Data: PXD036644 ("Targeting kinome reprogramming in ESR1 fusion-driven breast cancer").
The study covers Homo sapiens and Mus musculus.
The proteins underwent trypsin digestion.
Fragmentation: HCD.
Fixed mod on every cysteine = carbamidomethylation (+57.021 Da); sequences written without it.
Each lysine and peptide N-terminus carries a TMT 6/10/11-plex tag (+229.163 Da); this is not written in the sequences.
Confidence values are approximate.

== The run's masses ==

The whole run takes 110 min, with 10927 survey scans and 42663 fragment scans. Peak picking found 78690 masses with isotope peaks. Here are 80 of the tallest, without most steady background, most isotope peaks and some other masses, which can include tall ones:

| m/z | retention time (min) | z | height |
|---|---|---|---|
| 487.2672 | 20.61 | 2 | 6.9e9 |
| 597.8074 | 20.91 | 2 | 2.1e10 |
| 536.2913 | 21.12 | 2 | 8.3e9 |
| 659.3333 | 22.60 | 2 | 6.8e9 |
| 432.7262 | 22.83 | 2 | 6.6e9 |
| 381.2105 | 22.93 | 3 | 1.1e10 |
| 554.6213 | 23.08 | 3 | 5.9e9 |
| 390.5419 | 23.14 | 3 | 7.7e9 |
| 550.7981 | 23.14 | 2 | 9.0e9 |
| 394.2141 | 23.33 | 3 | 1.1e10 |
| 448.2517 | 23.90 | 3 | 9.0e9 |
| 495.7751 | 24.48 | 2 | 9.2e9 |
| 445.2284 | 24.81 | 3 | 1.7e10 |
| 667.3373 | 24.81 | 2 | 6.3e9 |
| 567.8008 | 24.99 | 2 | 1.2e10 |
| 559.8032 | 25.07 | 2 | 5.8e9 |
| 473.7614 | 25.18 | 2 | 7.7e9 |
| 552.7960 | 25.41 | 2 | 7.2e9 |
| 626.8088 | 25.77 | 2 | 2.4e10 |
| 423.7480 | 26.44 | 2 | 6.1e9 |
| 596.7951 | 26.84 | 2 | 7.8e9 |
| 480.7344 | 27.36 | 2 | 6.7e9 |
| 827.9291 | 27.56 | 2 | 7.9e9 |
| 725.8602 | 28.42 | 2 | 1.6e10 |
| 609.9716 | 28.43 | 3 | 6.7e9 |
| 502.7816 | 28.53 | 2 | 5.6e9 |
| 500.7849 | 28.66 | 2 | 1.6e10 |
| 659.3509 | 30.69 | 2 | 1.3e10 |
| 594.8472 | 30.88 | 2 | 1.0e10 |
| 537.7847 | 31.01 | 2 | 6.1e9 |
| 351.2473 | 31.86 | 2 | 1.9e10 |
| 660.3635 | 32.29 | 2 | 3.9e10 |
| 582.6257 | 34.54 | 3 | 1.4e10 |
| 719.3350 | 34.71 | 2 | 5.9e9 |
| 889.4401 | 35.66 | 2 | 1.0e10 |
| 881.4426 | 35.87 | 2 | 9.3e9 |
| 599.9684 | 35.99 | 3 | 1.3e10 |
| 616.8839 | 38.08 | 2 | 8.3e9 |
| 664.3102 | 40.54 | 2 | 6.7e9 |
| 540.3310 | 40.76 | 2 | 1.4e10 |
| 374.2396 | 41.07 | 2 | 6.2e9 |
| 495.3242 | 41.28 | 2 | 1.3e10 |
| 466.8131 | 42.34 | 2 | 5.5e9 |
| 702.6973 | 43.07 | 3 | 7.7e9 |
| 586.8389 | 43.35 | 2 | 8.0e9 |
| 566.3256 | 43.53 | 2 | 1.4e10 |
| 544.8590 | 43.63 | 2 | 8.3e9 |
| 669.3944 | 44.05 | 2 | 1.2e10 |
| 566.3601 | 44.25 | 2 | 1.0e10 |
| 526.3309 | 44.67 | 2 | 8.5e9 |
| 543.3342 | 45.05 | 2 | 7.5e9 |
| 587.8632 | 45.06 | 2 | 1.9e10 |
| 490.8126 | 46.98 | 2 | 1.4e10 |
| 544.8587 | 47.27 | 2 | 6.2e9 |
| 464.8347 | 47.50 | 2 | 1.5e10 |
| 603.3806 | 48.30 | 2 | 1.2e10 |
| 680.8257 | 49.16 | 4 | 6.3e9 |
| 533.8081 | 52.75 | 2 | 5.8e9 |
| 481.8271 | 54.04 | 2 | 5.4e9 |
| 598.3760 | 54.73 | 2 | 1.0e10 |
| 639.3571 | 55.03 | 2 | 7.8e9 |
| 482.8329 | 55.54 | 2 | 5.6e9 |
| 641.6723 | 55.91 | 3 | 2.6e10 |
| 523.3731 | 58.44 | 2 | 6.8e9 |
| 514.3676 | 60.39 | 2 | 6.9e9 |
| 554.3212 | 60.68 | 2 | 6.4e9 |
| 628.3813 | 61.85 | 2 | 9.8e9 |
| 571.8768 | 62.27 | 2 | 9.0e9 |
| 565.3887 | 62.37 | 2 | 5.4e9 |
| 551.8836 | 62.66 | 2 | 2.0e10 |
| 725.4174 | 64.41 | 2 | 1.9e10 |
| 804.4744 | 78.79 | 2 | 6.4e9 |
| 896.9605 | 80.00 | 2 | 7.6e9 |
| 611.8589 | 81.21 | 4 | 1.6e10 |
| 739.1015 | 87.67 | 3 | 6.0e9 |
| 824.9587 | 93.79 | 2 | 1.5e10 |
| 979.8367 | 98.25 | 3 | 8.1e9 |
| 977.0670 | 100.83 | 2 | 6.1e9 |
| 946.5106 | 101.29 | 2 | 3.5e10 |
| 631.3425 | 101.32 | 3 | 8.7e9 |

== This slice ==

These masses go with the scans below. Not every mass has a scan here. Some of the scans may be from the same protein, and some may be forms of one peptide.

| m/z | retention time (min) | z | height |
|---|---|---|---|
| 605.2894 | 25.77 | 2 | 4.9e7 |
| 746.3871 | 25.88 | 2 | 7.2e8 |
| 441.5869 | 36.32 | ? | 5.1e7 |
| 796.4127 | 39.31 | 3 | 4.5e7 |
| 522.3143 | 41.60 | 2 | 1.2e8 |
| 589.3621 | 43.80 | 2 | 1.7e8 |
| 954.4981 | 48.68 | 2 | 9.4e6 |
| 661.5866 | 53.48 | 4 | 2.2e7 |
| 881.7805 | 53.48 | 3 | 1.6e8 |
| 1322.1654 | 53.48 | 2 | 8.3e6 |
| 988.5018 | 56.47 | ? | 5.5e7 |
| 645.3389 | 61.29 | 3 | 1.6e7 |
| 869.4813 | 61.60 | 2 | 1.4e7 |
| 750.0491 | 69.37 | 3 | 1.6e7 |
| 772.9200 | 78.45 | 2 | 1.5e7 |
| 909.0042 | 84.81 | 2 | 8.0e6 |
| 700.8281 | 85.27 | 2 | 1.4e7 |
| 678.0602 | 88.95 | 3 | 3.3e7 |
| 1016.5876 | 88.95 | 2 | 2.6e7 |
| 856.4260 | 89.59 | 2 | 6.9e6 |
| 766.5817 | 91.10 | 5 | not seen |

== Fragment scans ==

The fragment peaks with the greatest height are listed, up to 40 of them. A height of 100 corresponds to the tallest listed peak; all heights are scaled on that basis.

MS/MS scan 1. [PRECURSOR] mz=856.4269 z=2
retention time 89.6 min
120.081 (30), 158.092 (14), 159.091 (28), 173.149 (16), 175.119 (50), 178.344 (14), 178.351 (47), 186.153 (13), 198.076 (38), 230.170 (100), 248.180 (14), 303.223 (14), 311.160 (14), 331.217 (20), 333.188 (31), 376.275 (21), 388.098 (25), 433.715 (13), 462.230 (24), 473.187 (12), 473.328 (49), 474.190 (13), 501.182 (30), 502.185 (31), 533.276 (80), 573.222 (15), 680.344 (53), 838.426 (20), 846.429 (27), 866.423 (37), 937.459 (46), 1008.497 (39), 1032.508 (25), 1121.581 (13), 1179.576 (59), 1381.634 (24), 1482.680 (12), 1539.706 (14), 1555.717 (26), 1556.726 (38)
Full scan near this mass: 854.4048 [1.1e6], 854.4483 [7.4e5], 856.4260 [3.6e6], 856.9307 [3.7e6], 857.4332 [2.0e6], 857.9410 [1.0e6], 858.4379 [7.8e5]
Annotated peaks: 120.08 = Imm-F, 158.09 = y1-NH3, 159.09 = Imm-W, 175.12 = y1, 230.17 = cleaved tag, 303.22 = a1, 331.22 = b1, 333.19 = y3, 462.23 = y4, 533.28 = b3, 680.34 = b4, 838.43 = a5, 846.43 = y8, 866.42 = b5, 937.46 = b6, 1008.50 = b7, 1032.51 = y9, 1121.58 = b8, 1179.58 = y10, 1381.63 = y12
Plausible peptides: {"TSDFWAALEEASR": "near certain"}
Protein: Glutamyl aminopeptidase (ENPEP, Q07075)

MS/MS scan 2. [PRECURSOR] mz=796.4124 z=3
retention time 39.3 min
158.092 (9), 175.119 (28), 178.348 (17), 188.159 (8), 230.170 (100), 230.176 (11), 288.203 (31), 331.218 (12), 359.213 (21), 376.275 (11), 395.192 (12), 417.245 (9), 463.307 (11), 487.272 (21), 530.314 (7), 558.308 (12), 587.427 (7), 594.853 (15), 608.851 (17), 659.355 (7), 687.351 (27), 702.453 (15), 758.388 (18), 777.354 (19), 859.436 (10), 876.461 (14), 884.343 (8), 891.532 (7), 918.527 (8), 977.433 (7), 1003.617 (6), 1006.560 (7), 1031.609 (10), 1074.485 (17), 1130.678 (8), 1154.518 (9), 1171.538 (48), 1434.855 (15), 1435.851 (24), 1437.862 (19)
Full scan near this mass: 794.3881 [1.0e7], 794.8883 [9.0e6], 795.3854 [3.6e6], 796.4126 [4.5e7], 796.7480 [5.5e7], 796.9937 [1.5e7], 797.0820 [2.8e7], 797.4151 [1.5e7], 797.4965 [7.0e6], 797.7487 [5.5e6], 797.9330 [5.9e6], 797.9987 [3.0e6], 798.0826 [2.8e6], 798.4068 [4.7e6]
Annotated peaks: 158.09 = y1-NH3, 175.12 = y1, 230.17 = cleaved tag, 288.20 = y2, 331.22 = a1, 359.21 = b1, 395.19 = internal PPAE, 417.25 = y3, 487.27 = b2, 530.31 = a3, 558.31 = b3, 608.85 = b7(2+), 659.36 = a4, 687.35 = b4, 758.39 = b5, 777.35 = y6, 859.44 = b6, 977.43 = y8, 1074.49 = y9, 1154.52 = y10-NH3, 1171.54 = y10
Plausible peptides: {"EQAEATKPPAEACEELR": "near certain"}
Protein: Ankycorbin (Rai14, Q9EP71, Mus musculus)

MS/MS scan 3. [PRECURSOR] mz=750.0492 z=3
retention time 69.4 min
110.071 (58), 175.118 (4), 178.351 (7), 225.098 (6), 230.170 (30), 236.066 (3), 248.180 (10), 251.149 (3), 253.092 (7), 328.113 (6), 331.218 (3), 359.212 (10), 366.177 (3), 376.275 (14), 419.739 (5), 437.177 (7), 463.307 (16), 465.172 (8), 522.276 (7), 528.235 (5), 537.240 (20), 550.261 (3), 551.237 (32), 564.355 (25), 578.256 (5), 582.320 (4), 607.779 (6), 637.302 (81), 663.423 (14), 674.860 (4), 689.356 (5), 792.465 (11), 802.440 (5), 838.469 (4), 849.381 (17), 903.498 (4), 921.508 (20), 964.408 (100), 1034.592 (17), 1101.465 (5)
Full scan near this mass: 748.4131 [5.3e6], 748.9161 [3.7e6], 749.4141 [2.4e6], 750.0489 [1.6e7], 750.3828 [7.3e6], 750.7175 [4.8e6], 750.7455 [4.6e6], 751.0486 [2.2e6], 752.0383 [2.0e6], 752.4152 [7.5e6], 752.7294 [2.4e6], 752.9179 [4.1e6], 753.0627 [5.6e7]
Annotated peaks: 110.07 = Imm-H, 225.10 = internal DH-CO, 230.17 = cleaved tag, 251.15 = internal HL, 253.09 = internal DH, 328.11 = internal DPD, 331.22 = a1, 359.21 = b1, 366.18 = internal DHL, 376.28 = y1, 463.31 = y2, 465.17 = internal PDDH, 522.28 = b2, 551.24 = b7(2+), 564.36 = y3, 578.26 = internal PDDHL, 607.78 = b8(2+), 637.30 = b3, 663.42 = y4, 792.47 = y5, 849.38 = b5, 903.50 = y6-H2O, 921.51 = y6, 964.41 = b6, 1034.59 = y7, 1101.47 = b7
Plausible peptides: {"EYDPDDHLIEEVTSK": "near certain"}
Protein: S-adenosyl-L-methionine-dependent tRNA 4-demethylwyosine synthase TYW1B (TYW1B, Q6NUM6) (or a close relative)

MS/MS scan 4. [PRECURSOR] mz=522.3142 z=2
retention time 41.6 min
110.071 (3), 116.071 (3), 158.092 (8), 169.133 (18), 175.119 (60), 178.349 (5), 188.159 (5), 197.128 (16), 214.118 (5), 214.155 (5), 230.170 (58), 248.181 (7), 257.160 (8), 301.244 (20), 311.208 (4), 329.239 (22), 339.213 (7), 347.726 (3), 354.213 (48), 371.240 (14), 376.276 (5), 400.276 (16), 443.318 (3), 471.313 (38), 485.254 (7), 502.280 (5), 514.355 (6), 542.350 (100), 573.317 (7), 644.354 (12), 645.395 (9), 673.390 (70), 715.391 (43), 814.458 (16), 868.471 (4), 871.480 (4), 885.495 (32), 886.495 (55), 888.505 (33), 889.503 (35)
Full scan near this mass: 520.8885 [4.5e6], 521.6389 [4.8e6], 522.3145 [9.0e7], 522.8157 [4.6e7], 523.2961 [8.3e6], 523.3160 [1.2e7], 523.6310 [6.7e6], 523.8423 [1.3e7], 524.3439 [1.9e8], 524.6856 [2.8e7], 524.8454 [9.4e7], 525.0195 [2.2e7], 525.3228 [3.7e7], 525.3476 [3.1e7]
Annotated peaks: 158.09 = y1-NH3, 169.13 = internal PV-CO, 175.12 = y1, 197.13 = internal PV, 214.12 = internal AAA, 230.17 = cleaved tag, 257.16 = y2-NH3, 301.24 = a1, 329.24 = b1, 354.21 = y3-NH3, 371.24 = y3, 400.28 = b2, 443.32 = a3, 471.31 = b3, 485.25 = y4-NH3, 502.28 = y4, 514.36 = a4, 542.35 = b4, 573.32 = y5, 644.35 = y6, 645.40 = a5, 673.39 = b5, 715.39 = y7
Plausible peptides: {"VAAAMPVR": "near certain"}
Protein: SNW domain-containing protein 1 (Snw1, Q9CSN1, Mus musculus)

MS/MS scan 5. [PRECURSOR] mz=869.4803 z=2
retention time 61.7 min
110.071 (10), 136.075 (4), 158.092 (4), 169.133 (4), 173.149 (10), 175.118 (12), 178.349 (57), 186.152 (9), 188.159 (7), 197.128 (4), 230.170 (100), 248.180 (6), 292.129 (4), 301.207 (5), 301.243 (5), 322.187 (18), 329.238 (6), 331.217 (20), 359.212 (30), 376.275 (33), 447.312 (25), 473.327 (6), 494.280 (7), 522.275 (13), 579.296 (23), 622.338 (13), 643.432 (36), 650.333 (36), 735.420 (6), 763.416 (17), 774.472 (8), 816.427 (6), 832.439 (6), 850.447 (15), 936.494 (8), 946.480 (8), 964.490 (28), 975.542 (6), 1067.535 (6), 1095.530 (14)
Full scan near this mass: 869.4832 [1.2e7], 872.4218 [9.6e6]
Annotated peaks: 136.08 = Imm-Y, 169.13 = internal PV-CO, 197.13 = internal PV, 230.17 = cleaved tag, 292.13 = internal YGA, 331.22 = a1, 359.21 = b1, 376.28 = y1, 447.31 = y2, 494.28 = a2, 522.28 = b2, 579.30 = b3, 622.34 = a4, 643.43 = y4, 650.33 = b4, 735.42 = a5, 763.42 = b5, 774.47 = y5, 832.44 = b6-H2O, 850.45 = b6, 936.49 = a7, 946.48 = b7-H2O, 964.49 = b7, 975.54 = y7, 1067.54 = a8, 1095.53 = b8
Plausible peptides: {"EYGALSNMPVAK": "near certain"}
Protein: Glutamyl aminopeptidase (ENPEP, Q07075)

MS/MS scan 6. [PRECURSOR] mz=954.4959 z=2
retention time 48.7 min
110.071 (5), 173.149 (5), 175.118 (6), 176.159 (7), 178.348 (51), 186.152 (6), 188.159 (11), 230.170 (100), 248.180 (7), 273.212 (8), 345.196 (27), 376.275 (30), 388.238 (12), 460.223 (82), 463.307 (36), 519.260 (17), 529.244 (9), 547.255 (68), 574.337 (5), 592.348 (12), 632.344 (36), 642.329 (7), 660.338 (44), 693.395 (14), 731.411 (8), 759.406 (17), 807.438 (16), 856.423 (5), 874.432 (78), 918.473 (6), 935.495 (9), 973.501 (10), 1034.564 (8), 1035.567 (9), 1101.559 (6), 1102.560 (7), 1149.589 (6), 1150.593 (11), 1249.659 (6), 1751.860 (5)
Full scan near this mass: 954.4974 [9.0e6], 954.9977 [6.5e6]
Annotated peaks: 230.17 = cleaved tag, 345.20 = b1, 376.28 = y1, 460.22 = b2, 463.31 = y2, 519.26 = a3, 529.24 = b3-H2O, 547.26 = b3, 574.34 = y3-H2O, 592.35 = y3, 632.34 = a4, 642.33 = b4-H2O, 660.34 = b4, 693.40 = y4, 731.41 = a5, 759.41 = b5, 807.44 = y5, 856.42 = b6-H2O, 874.43 = b6, 918.47 = y6-NH3, 935.50 = y6, 973.50 = b7, 1034.56 = y7, 1035.57 = y7 13C, 1101.56 = b8, 1102.56 = b8 13C, 1149.59 = y8
Plausible peptides: {"DDSIVDVQNTESK": "near certain"}
Protein: SUN domain-containing ossification factor (SUCO, Q9UBS9)

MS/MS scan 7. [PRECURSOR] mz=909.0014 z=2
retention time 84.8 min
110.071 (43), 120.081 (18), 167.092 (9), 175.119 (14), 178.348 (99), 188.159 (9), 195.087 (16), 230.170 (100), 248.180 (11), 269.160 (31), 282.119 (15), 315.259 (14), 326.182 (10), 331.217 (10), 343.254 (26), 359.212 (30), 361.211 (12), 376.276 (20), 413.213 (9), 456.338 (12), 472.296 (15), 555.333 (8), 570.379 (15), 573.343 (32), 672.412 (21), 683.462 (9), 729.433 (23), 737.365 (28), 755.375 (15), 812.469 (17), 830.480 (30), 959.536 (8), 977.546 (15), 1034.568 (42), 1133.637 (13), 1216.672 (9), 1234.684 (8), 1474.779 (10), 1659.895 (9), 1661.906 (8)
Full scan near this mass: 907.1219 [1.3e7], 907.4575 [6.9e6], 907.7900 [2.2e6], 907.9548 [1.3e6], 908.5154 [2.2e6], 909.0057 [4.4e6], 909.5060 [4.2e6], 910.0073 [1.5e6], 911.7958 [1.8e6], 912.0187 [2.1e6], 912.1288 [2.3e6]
Annotated peaks: 110.07 = Imm-H, 120.08 = Imm-F, 167.09 = internal GH-CO, 195.09 = internal GH, 230.17 = cleaved tag, 269.16 = y2, 282.12 = internal SGH, 326.18 = y3, 331.22 = a1, 359.21 = b1, 413.21 = y4, 472.30 = b2, 555.33 = b3-H2O, 573.34 = b3, 672.41 = b4, 729.43 = b5, 812.47 = b6-H2O, 830.48 = b6, 959.54 = b7-H2O, 977.55 = b7, 1034.57 = b8, 1133.64 = b9, 1216.67 = b10-H2O, 1234.68 = b10
Plausible peptides: {"EITVGTFGVTAVSGHI": "near certain"}
Protein: SUN domain-containing ossification factor (SUCO, Q9UBS9)

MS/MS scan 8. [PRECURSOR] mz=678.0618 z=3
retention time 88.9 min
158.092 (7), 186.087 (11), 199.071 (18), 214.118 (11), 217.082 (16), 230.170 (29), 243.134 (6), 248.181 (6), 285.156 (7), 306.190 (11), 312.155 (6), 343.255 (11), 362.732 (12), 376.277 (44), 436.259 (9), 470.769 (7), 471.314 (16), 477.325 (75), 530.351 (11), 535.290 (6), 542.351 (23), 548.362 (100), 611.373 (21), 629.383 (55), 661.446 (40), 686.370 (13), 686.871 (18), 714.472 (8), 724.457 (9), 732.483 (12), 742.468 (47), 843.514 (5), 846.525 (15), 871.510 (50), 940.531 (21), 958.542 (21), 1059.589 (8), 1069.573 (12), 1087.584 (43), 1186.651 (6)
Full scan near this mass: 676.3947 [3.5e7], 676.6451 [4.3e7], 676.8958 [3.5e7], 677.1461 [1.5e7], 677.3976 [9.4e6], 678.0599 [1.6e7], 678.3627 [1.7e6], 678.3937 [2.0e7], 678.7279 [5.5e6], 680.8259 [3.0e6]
Annotated peaks: 158.09 = internal NA-CO, 186.09 = internal NA, 199.07 = internal ES-H2O, 214.12 = internal VN, 217.08 = internal ES, 230.17 = cleaved tag, 243.13 = internal LE, 285.16 = internal VNA, 343.26 = b1, 376.28 = y1, 471.31 = b2, 477.33 = y2, 530.35 = y3-H2O, 542.35 = b3, 548.36 = y3, 611.37 = b4-H2O, 629.38 = b4, 661.45 = y4, 714.47 = y5-H2O, 724.46 = b5-H2O, 732.48 = y5, 742.47 = b5, 843.51 = a6, 846.53 = y6, 871.51 = b6, 940.53 = b7-H2O, 958.54 = b7, 1059.59 = a8, 1069.57 = b8-H2O, 1087.58 = b8, 1186.65 = b9
Plausible peptides: {"LQASLESEVNALATK": "near certain"}
Protein: Ankycorbin (Rai14, Q9EP71, Mus musculus)

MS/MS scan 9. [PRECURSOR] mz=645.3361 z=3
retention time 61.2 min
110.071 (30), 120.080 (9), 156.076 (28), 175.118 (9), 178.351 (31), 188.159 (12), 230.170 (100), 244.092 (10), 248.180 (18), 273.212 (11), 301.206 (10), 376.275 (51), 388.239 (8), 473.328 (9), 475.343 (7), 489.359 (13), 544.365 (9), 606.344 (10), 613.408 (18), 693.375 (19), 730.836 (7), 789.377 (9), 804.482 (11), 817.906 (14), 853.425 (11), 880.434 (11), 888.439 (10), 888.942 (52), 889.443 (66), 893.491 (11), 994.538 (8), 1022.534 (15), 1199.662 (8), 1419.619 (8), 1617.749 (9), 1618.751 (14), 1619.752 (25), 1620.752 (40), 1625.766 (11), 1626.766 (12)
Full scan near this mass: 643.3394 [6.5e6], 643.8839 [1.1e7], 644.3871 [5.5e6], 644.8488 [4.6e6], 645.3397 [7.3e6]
Annotated peaks: 120.08 = Imm-F, 230.17 = cleaved tag, 273.21 = a1, 301.21 = b1, 376.28 = y1, 388.24 = b2, 475.34 = y2
Plausible peptides: {"ASSTCPLTFENVK and a sodium ion in place of a proton (+21.982 Da), position not fixed by the fragments": "long shot"}
Protein: Short/branched chain specific acyl-CoA dehydrogenase, mitochondrial (ACADSB, P45954), if the peptide is right

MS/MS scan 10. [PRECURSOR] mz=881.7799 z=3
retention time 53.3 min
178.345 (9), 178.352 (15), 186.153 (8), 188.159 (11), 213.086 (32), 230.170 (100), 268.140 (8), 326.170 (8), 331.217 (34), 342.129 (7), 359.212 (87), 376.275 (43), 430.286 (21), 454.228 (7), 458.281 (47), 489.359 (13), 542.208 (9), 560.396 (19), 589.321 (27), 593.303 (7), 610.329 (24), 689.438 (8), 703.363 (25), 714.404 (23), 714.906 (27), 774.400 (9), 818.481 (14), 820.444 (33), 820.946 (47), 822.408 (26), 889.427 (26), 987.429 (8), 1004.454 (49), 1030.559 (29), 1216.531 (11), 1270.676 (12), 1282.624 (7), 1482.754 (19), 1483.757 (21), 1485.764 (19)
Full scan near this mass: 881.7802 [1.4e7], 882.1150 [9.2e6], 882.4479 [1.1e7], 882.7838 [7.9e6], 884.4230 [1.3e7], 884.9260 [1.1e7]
Annotated peaks: 213.09 = internal DP, 230.17 = cleaved tag, 326.17 = internal PDL, 331.22 = a1, 342.13 = internal PDE, 359.21 = b1, 376.28 = y1, 430.29 = a2, 454.23 = internal PDLQ, 458.28 = b2, 489.36 = y2, 542.21 = internal PDEEA, 560.40 = y3, 589.32 = b3, 610.33 = internal PDLQR, 689.44 = y4, 703.36 = b4, 714.40 = y10(2+), 714.91 = y10(2+) 13C, 774.40 = b5, 818.48 = y5, 820.44 = y12(2+), 820.95 = y12(2+) 13C, 889.43 = b6, 987.43 = b7-NH3, 1004.45 = b7, 1030.56 = y7, 1216.53 = b9
Plausible peptides: {"EVMNADDPDLQRPDEEAIK": "near certain"}
Protein: SNW domain-containing protein 1 (Snw1, Q9CSN1, Mus musculus)

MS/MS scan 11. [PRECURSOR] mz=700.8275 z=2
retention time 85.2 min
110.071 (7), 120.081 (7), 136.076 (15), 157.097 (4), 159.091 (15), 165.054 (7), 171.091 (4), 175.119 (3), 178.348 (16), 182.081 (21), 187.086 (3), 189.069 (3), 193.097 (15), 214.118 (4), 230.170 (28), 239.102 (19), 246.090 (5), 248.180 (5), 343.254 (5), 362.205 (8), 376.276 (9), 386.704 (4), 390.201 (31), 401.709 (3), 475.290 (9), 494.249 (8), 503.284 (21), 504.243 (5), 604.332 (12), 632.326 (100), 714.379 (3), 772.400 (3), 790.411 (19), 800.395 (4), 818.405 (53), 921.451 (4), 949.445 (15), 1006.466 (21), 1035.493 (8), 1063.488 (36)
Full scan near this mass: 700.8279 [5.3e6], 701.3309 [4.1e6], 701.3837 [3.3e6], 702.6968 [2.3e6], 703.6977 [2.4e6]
Annotated peaks: 136.08 = Imm-Y, 157.10 = internal GV, 159.09 = Imm-W, 182.08 = y1, 189.07 = internal MG, 214.12 = internal GGV, 230.17 = cleaved tag, 239.10 = y2, 246.09 = internal MGG, 362.21 = a1, 390.20 = b1, 475.29 = a2, 503.28 = b2, 604.33 = a3, 632.33 = b3, 790.41 = a4, 800.40 = b4-H2O, 818.41 = b4, 921.45 = a5, 949.45 = b5, 1006.47 = b6, 1035.49 = a7, 1063.49 = b7
Plausible peptides: {"CIEWMGGVGY": "near certain"}
Protein: Short/branched chain specific acyl-CoA dehydrogenase, mitochondrial (ACADSB, P45954)

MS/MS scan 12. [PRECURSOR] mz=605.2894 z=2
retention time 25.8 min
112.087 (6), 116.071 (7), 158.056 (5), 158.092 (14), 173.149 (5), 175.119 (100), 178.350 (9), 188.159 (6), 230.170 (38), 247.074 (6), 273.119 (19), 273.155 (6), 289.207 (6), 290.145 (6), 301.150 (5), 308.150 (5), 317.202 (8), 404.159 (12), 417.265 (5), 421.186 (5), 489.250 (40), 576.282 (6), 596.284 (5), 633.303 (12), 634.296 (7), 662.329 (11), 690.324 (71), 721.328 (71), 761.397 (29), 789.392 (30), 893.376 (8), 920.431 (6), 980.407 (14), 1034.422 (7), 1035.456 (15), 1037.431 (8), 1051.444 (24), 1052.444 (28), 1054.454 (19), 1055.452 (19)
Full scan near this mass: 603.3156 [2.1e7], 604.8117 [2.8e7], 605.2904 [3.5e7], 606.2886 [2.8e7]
Annotated peaks: 112.09 = Imm-R-NH3, 158.09 = y1-NH3, 175.12 = y1, 230.17 = cleaved tag, 247.07 = internal MD, 273.12 = y2-NH3, 289.21 = a1, 290.15 = y2, 301.15 = internal SGGV, 317.20 = b1, 404.16 = y3-NH3, 421.19 = y3, 489.25 = b3, 576.28 = b4, 596.28 = precursor-H2O(2+), 633.30 = b5, 634.30 = y6, 662.33 = a6, 690.32 = b6, 721.33 = y7, 761.40 = a7, 789.39 = b7, 893.38 = y9, 920.43 = b8, 1035.46 = b9
Plausible peptides: {"SGDSGGVMDR": "near certain"}
Protein: Peroxisomal ATPase PEX6 (PEX6, Q13608)

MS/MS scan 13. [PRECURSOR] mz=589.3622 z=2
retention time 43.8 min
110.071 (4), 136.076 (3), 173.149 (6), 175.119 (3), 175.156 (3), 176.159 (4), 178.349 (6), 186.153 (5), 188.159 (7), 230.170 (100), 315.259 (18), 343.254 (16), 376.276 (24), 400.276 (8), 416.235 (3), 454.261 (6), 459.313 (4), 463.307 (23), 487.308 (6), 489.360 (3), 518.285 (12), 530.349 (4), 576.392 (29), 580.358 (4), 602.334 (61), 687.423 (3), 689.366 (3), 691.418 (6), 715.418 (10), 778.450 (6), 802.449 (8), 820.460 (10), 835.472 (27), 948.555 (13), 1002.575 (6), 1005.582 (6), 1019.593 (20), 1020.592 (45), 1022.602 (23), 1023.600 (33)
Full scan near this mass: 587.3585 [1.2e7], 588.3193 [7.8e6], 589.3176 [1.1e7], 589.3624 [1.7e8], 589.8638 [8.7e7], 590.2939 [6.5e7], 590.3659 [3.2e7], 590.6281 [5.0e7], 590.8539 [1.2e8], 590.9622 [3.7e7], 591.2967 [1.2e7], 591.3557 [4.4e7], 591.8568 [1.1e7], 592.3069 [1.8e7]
Annotated peaks: 230.17 = cleaved tag, 315.26 = a1, 343.25 = b1, 376.28 = y1, 400.28 = b2, 459.31 = a3, 463.31 = y2, 487.31 = b3, 576.39 = y3, 580.36 = precursor-H2O(2+), 602.33 = b4, 687.42 = a5, 691.42 = y4, 715.42 = b5, 778.45 = y5, 802.45 = b6, 835.47 = y6
Plausible peptides: {"LGSDISK": "near certain"}
Protein: Helicase MOV-10 (MOV10, Q9HCE1)

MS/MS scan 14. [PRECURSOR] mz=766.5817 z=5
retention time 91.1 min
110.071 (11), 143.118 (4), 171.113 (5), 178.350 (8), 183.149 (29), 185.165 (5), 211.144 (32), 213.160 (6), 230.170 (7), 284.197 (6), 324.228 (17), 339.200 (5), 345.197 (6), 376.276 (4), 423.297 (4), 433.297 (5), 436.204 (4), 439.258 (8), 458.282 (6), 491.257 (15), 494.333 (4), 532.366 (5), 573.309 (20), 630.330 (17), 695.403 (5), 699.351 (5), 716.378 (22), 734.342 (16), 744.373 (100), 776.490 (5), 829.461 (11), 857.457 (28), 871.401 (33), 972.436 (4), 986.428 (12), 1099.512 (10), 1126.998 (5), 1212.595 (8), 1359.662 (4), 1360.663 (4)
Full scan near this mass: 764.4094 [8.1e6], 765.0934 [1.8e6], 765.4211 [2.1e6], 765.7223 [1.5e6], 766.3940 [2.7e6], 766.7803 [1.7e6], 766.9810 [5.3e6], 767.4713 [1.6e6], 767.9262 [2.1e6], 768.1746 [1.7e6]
Annotated peaks: no assignments
Plausible peptides: no peptide assigned

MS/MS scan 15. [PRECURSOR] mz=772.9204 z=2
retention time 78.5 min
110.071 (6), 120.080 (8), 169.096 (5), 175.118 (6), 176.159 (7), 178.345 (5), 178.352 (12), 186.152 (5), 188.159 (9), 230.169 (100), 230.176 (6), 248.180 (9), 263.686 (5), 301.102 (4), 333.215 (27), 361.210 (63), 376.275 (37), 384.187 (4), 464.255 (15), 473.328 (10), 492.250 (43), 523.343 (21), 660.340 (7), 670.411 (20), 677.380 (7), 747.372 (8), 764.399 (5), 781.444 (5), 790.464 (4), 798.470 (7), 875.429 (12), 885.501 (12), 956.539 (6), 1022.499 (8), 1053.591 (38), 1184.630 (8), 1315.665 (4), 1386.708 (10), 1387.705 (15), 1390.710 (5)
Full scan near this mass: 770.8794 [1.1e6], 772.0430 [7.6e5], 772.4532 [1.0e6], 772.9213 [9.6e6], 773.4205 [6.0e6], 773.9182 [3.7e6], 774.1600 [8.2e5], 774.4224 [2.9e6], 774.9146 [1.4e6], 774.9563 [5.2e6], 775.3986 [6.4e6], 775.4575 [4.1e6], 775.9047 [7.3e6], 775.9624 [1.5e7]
Annotated peaks: 120.08 = Imm-F, 169.10 = internal PA, 230.17 = cleaved tag, 333.22 = a1, 361.21 = b1, 376.28 = y1, 384.19 = internal PASQ, 464.26 = a2, 492.25 = b2, 523.34 = y2, 660.34 = b4, 670.41 = y3, 747.37 = b5, 781.44 = y4-NH3, 798.47 = y4, 875.43 = b6, 885.50 = y5, 956.54 = y6, 1022.50 = b7, 1053.59 = y7, 1184.63 = y8
Plausible peptides: {"MMPASQFFK": "near certain"}
Protein: Cytosolic 10-formyltetrahydrofolate dehydrogenase (Aldh1l1, Q8R0Y6, Mus musculus)

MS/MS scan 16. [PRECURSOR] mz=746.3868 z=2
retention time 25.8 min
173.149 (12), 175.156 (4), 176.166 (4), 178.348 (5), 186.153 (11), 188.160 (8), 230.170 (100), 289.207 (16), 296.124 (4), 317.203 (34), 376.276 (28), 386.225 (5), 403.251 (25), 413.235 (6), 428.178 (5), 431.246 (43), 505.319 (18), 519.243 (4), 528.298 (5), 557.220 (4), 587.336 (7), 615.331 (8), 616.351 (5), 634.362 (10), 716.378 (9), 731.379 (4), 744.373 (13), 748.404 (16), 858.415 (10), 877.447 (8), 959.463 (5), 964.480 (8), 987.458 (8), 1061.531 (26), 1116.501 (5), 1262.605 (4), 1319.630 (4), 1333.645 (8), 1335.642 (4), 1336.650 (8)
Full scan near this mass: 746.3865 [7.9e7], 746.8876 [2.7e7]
Annotated peaks: 230.17 = cleaved tag, 289.21 = a1, 317.20 = b1, 376.28 = y1, 403.25 = a2, 413.24 = b2-H2O, 428.18 = internal NPSE, 431.25 = b2, 505.32 = y2, 528.30 = b3, 557.22 = internal PSENE, 587.34 = a4, 615.33 = b4, 616.35 = y3-H2O, 634.36 = y3, 716.38 = a5, 731.38 = y4-NH3, 744.37 = b5, 748.40 = y4, 858.42 = b6, 877.45 = y5, 959.46 = a7, 964.48 = y6, 987.46 = b7, 1061.53 = y7, 1116.50 = b8
Plausible peptides: {"SNPSENEEK": "near certain"}
Protein: DnaJ homolog subfamily C member 3 (DNAJC3, Q13217)

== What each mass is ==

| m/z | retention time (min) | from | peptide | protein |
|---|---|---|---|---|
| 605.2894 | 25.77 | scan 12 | SGDSGGVMDR | PEX6 |
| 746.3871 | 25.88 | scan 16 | SNPSENEEK | DNAJC3 |
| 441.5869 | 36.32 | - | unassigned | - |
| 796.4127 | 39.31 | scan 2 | EQAEATKPPAEACEELR | Rai14 |
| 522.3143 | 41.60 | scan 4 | VAAAMPVR | Snw1 |
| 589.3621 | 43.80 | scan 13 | LGSDISK | MOV10 |
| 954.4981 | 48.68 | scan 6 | DDSIVDVQNTESK | SUCO |
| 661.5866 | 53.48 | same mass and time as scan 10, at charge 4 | EVMNADDPDLQRPDEEAIK | Snw1 |
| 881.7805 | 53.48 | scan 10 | EVMNADDPDLQRPDEEAIK | Snw1 |
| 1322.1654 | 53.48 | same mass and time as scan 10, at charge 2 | EVMNADDPDLQRPDEEAIK | Snw1 |
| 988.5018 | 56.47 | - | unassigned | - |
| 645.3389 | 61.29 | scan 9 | ASSTCPLTFENVK plus a sodium ion in place of a proton (+21.982 Da), site not determined (only a guess) | ACADSB, if the peptide is right |
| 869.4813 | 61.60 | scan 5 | EYGALSNMPVAK | ENPEP |
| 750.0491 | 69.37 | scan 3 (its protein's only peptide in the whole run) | EYDPDDHLIEEVTSK | TYW1B (or a close relative) (rests on one peptide) |
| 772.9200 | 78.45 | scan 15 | MMPASQFFK | Aldh1l1 |
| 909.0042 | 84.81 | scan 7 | EITVGTFGVTAVSGHI | SUCO |
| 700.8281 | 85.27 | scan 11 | CIEWMGGVGY | ACADSB |
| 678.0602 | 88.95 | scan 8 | LQASLESEVNALATK | Rai14 |
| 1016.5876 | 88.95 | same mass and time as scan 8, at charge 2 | LQASLESEVNALATK | Rai14 |
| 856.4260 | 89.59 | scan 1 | TSDFWAALEEASR | ENPEP |
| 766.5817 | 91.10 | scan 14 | unassigned | - |

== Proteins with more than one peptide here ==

- Scans 1 and 5: 2 peptides of Glutamyl aminopeptidase (ENPEP, Q07075). These scans cover residues 252-263 and 516-528 of its 957 residues.
- Scans 2 and 8: 2 peptides of Ankycorbin (Rai14, Q9EP71, Mus musculus). These scans cover residues 564-580 and 791-805 of its 979 residues.
- Scans 4 and 10: 2 peptides of SNW domain-containing protein 1 (Snw1, Q9CSN1, Mus musculus). These scans cover residues 123-141 and 159-166 of its 536 residues.
- Scans 6 and 7: 2 peptides of SUN domain-containing ossification factor (SUCO, Q9UBS9). These scans cover residues 89-101 and 1239-1254 of its 1254 residues.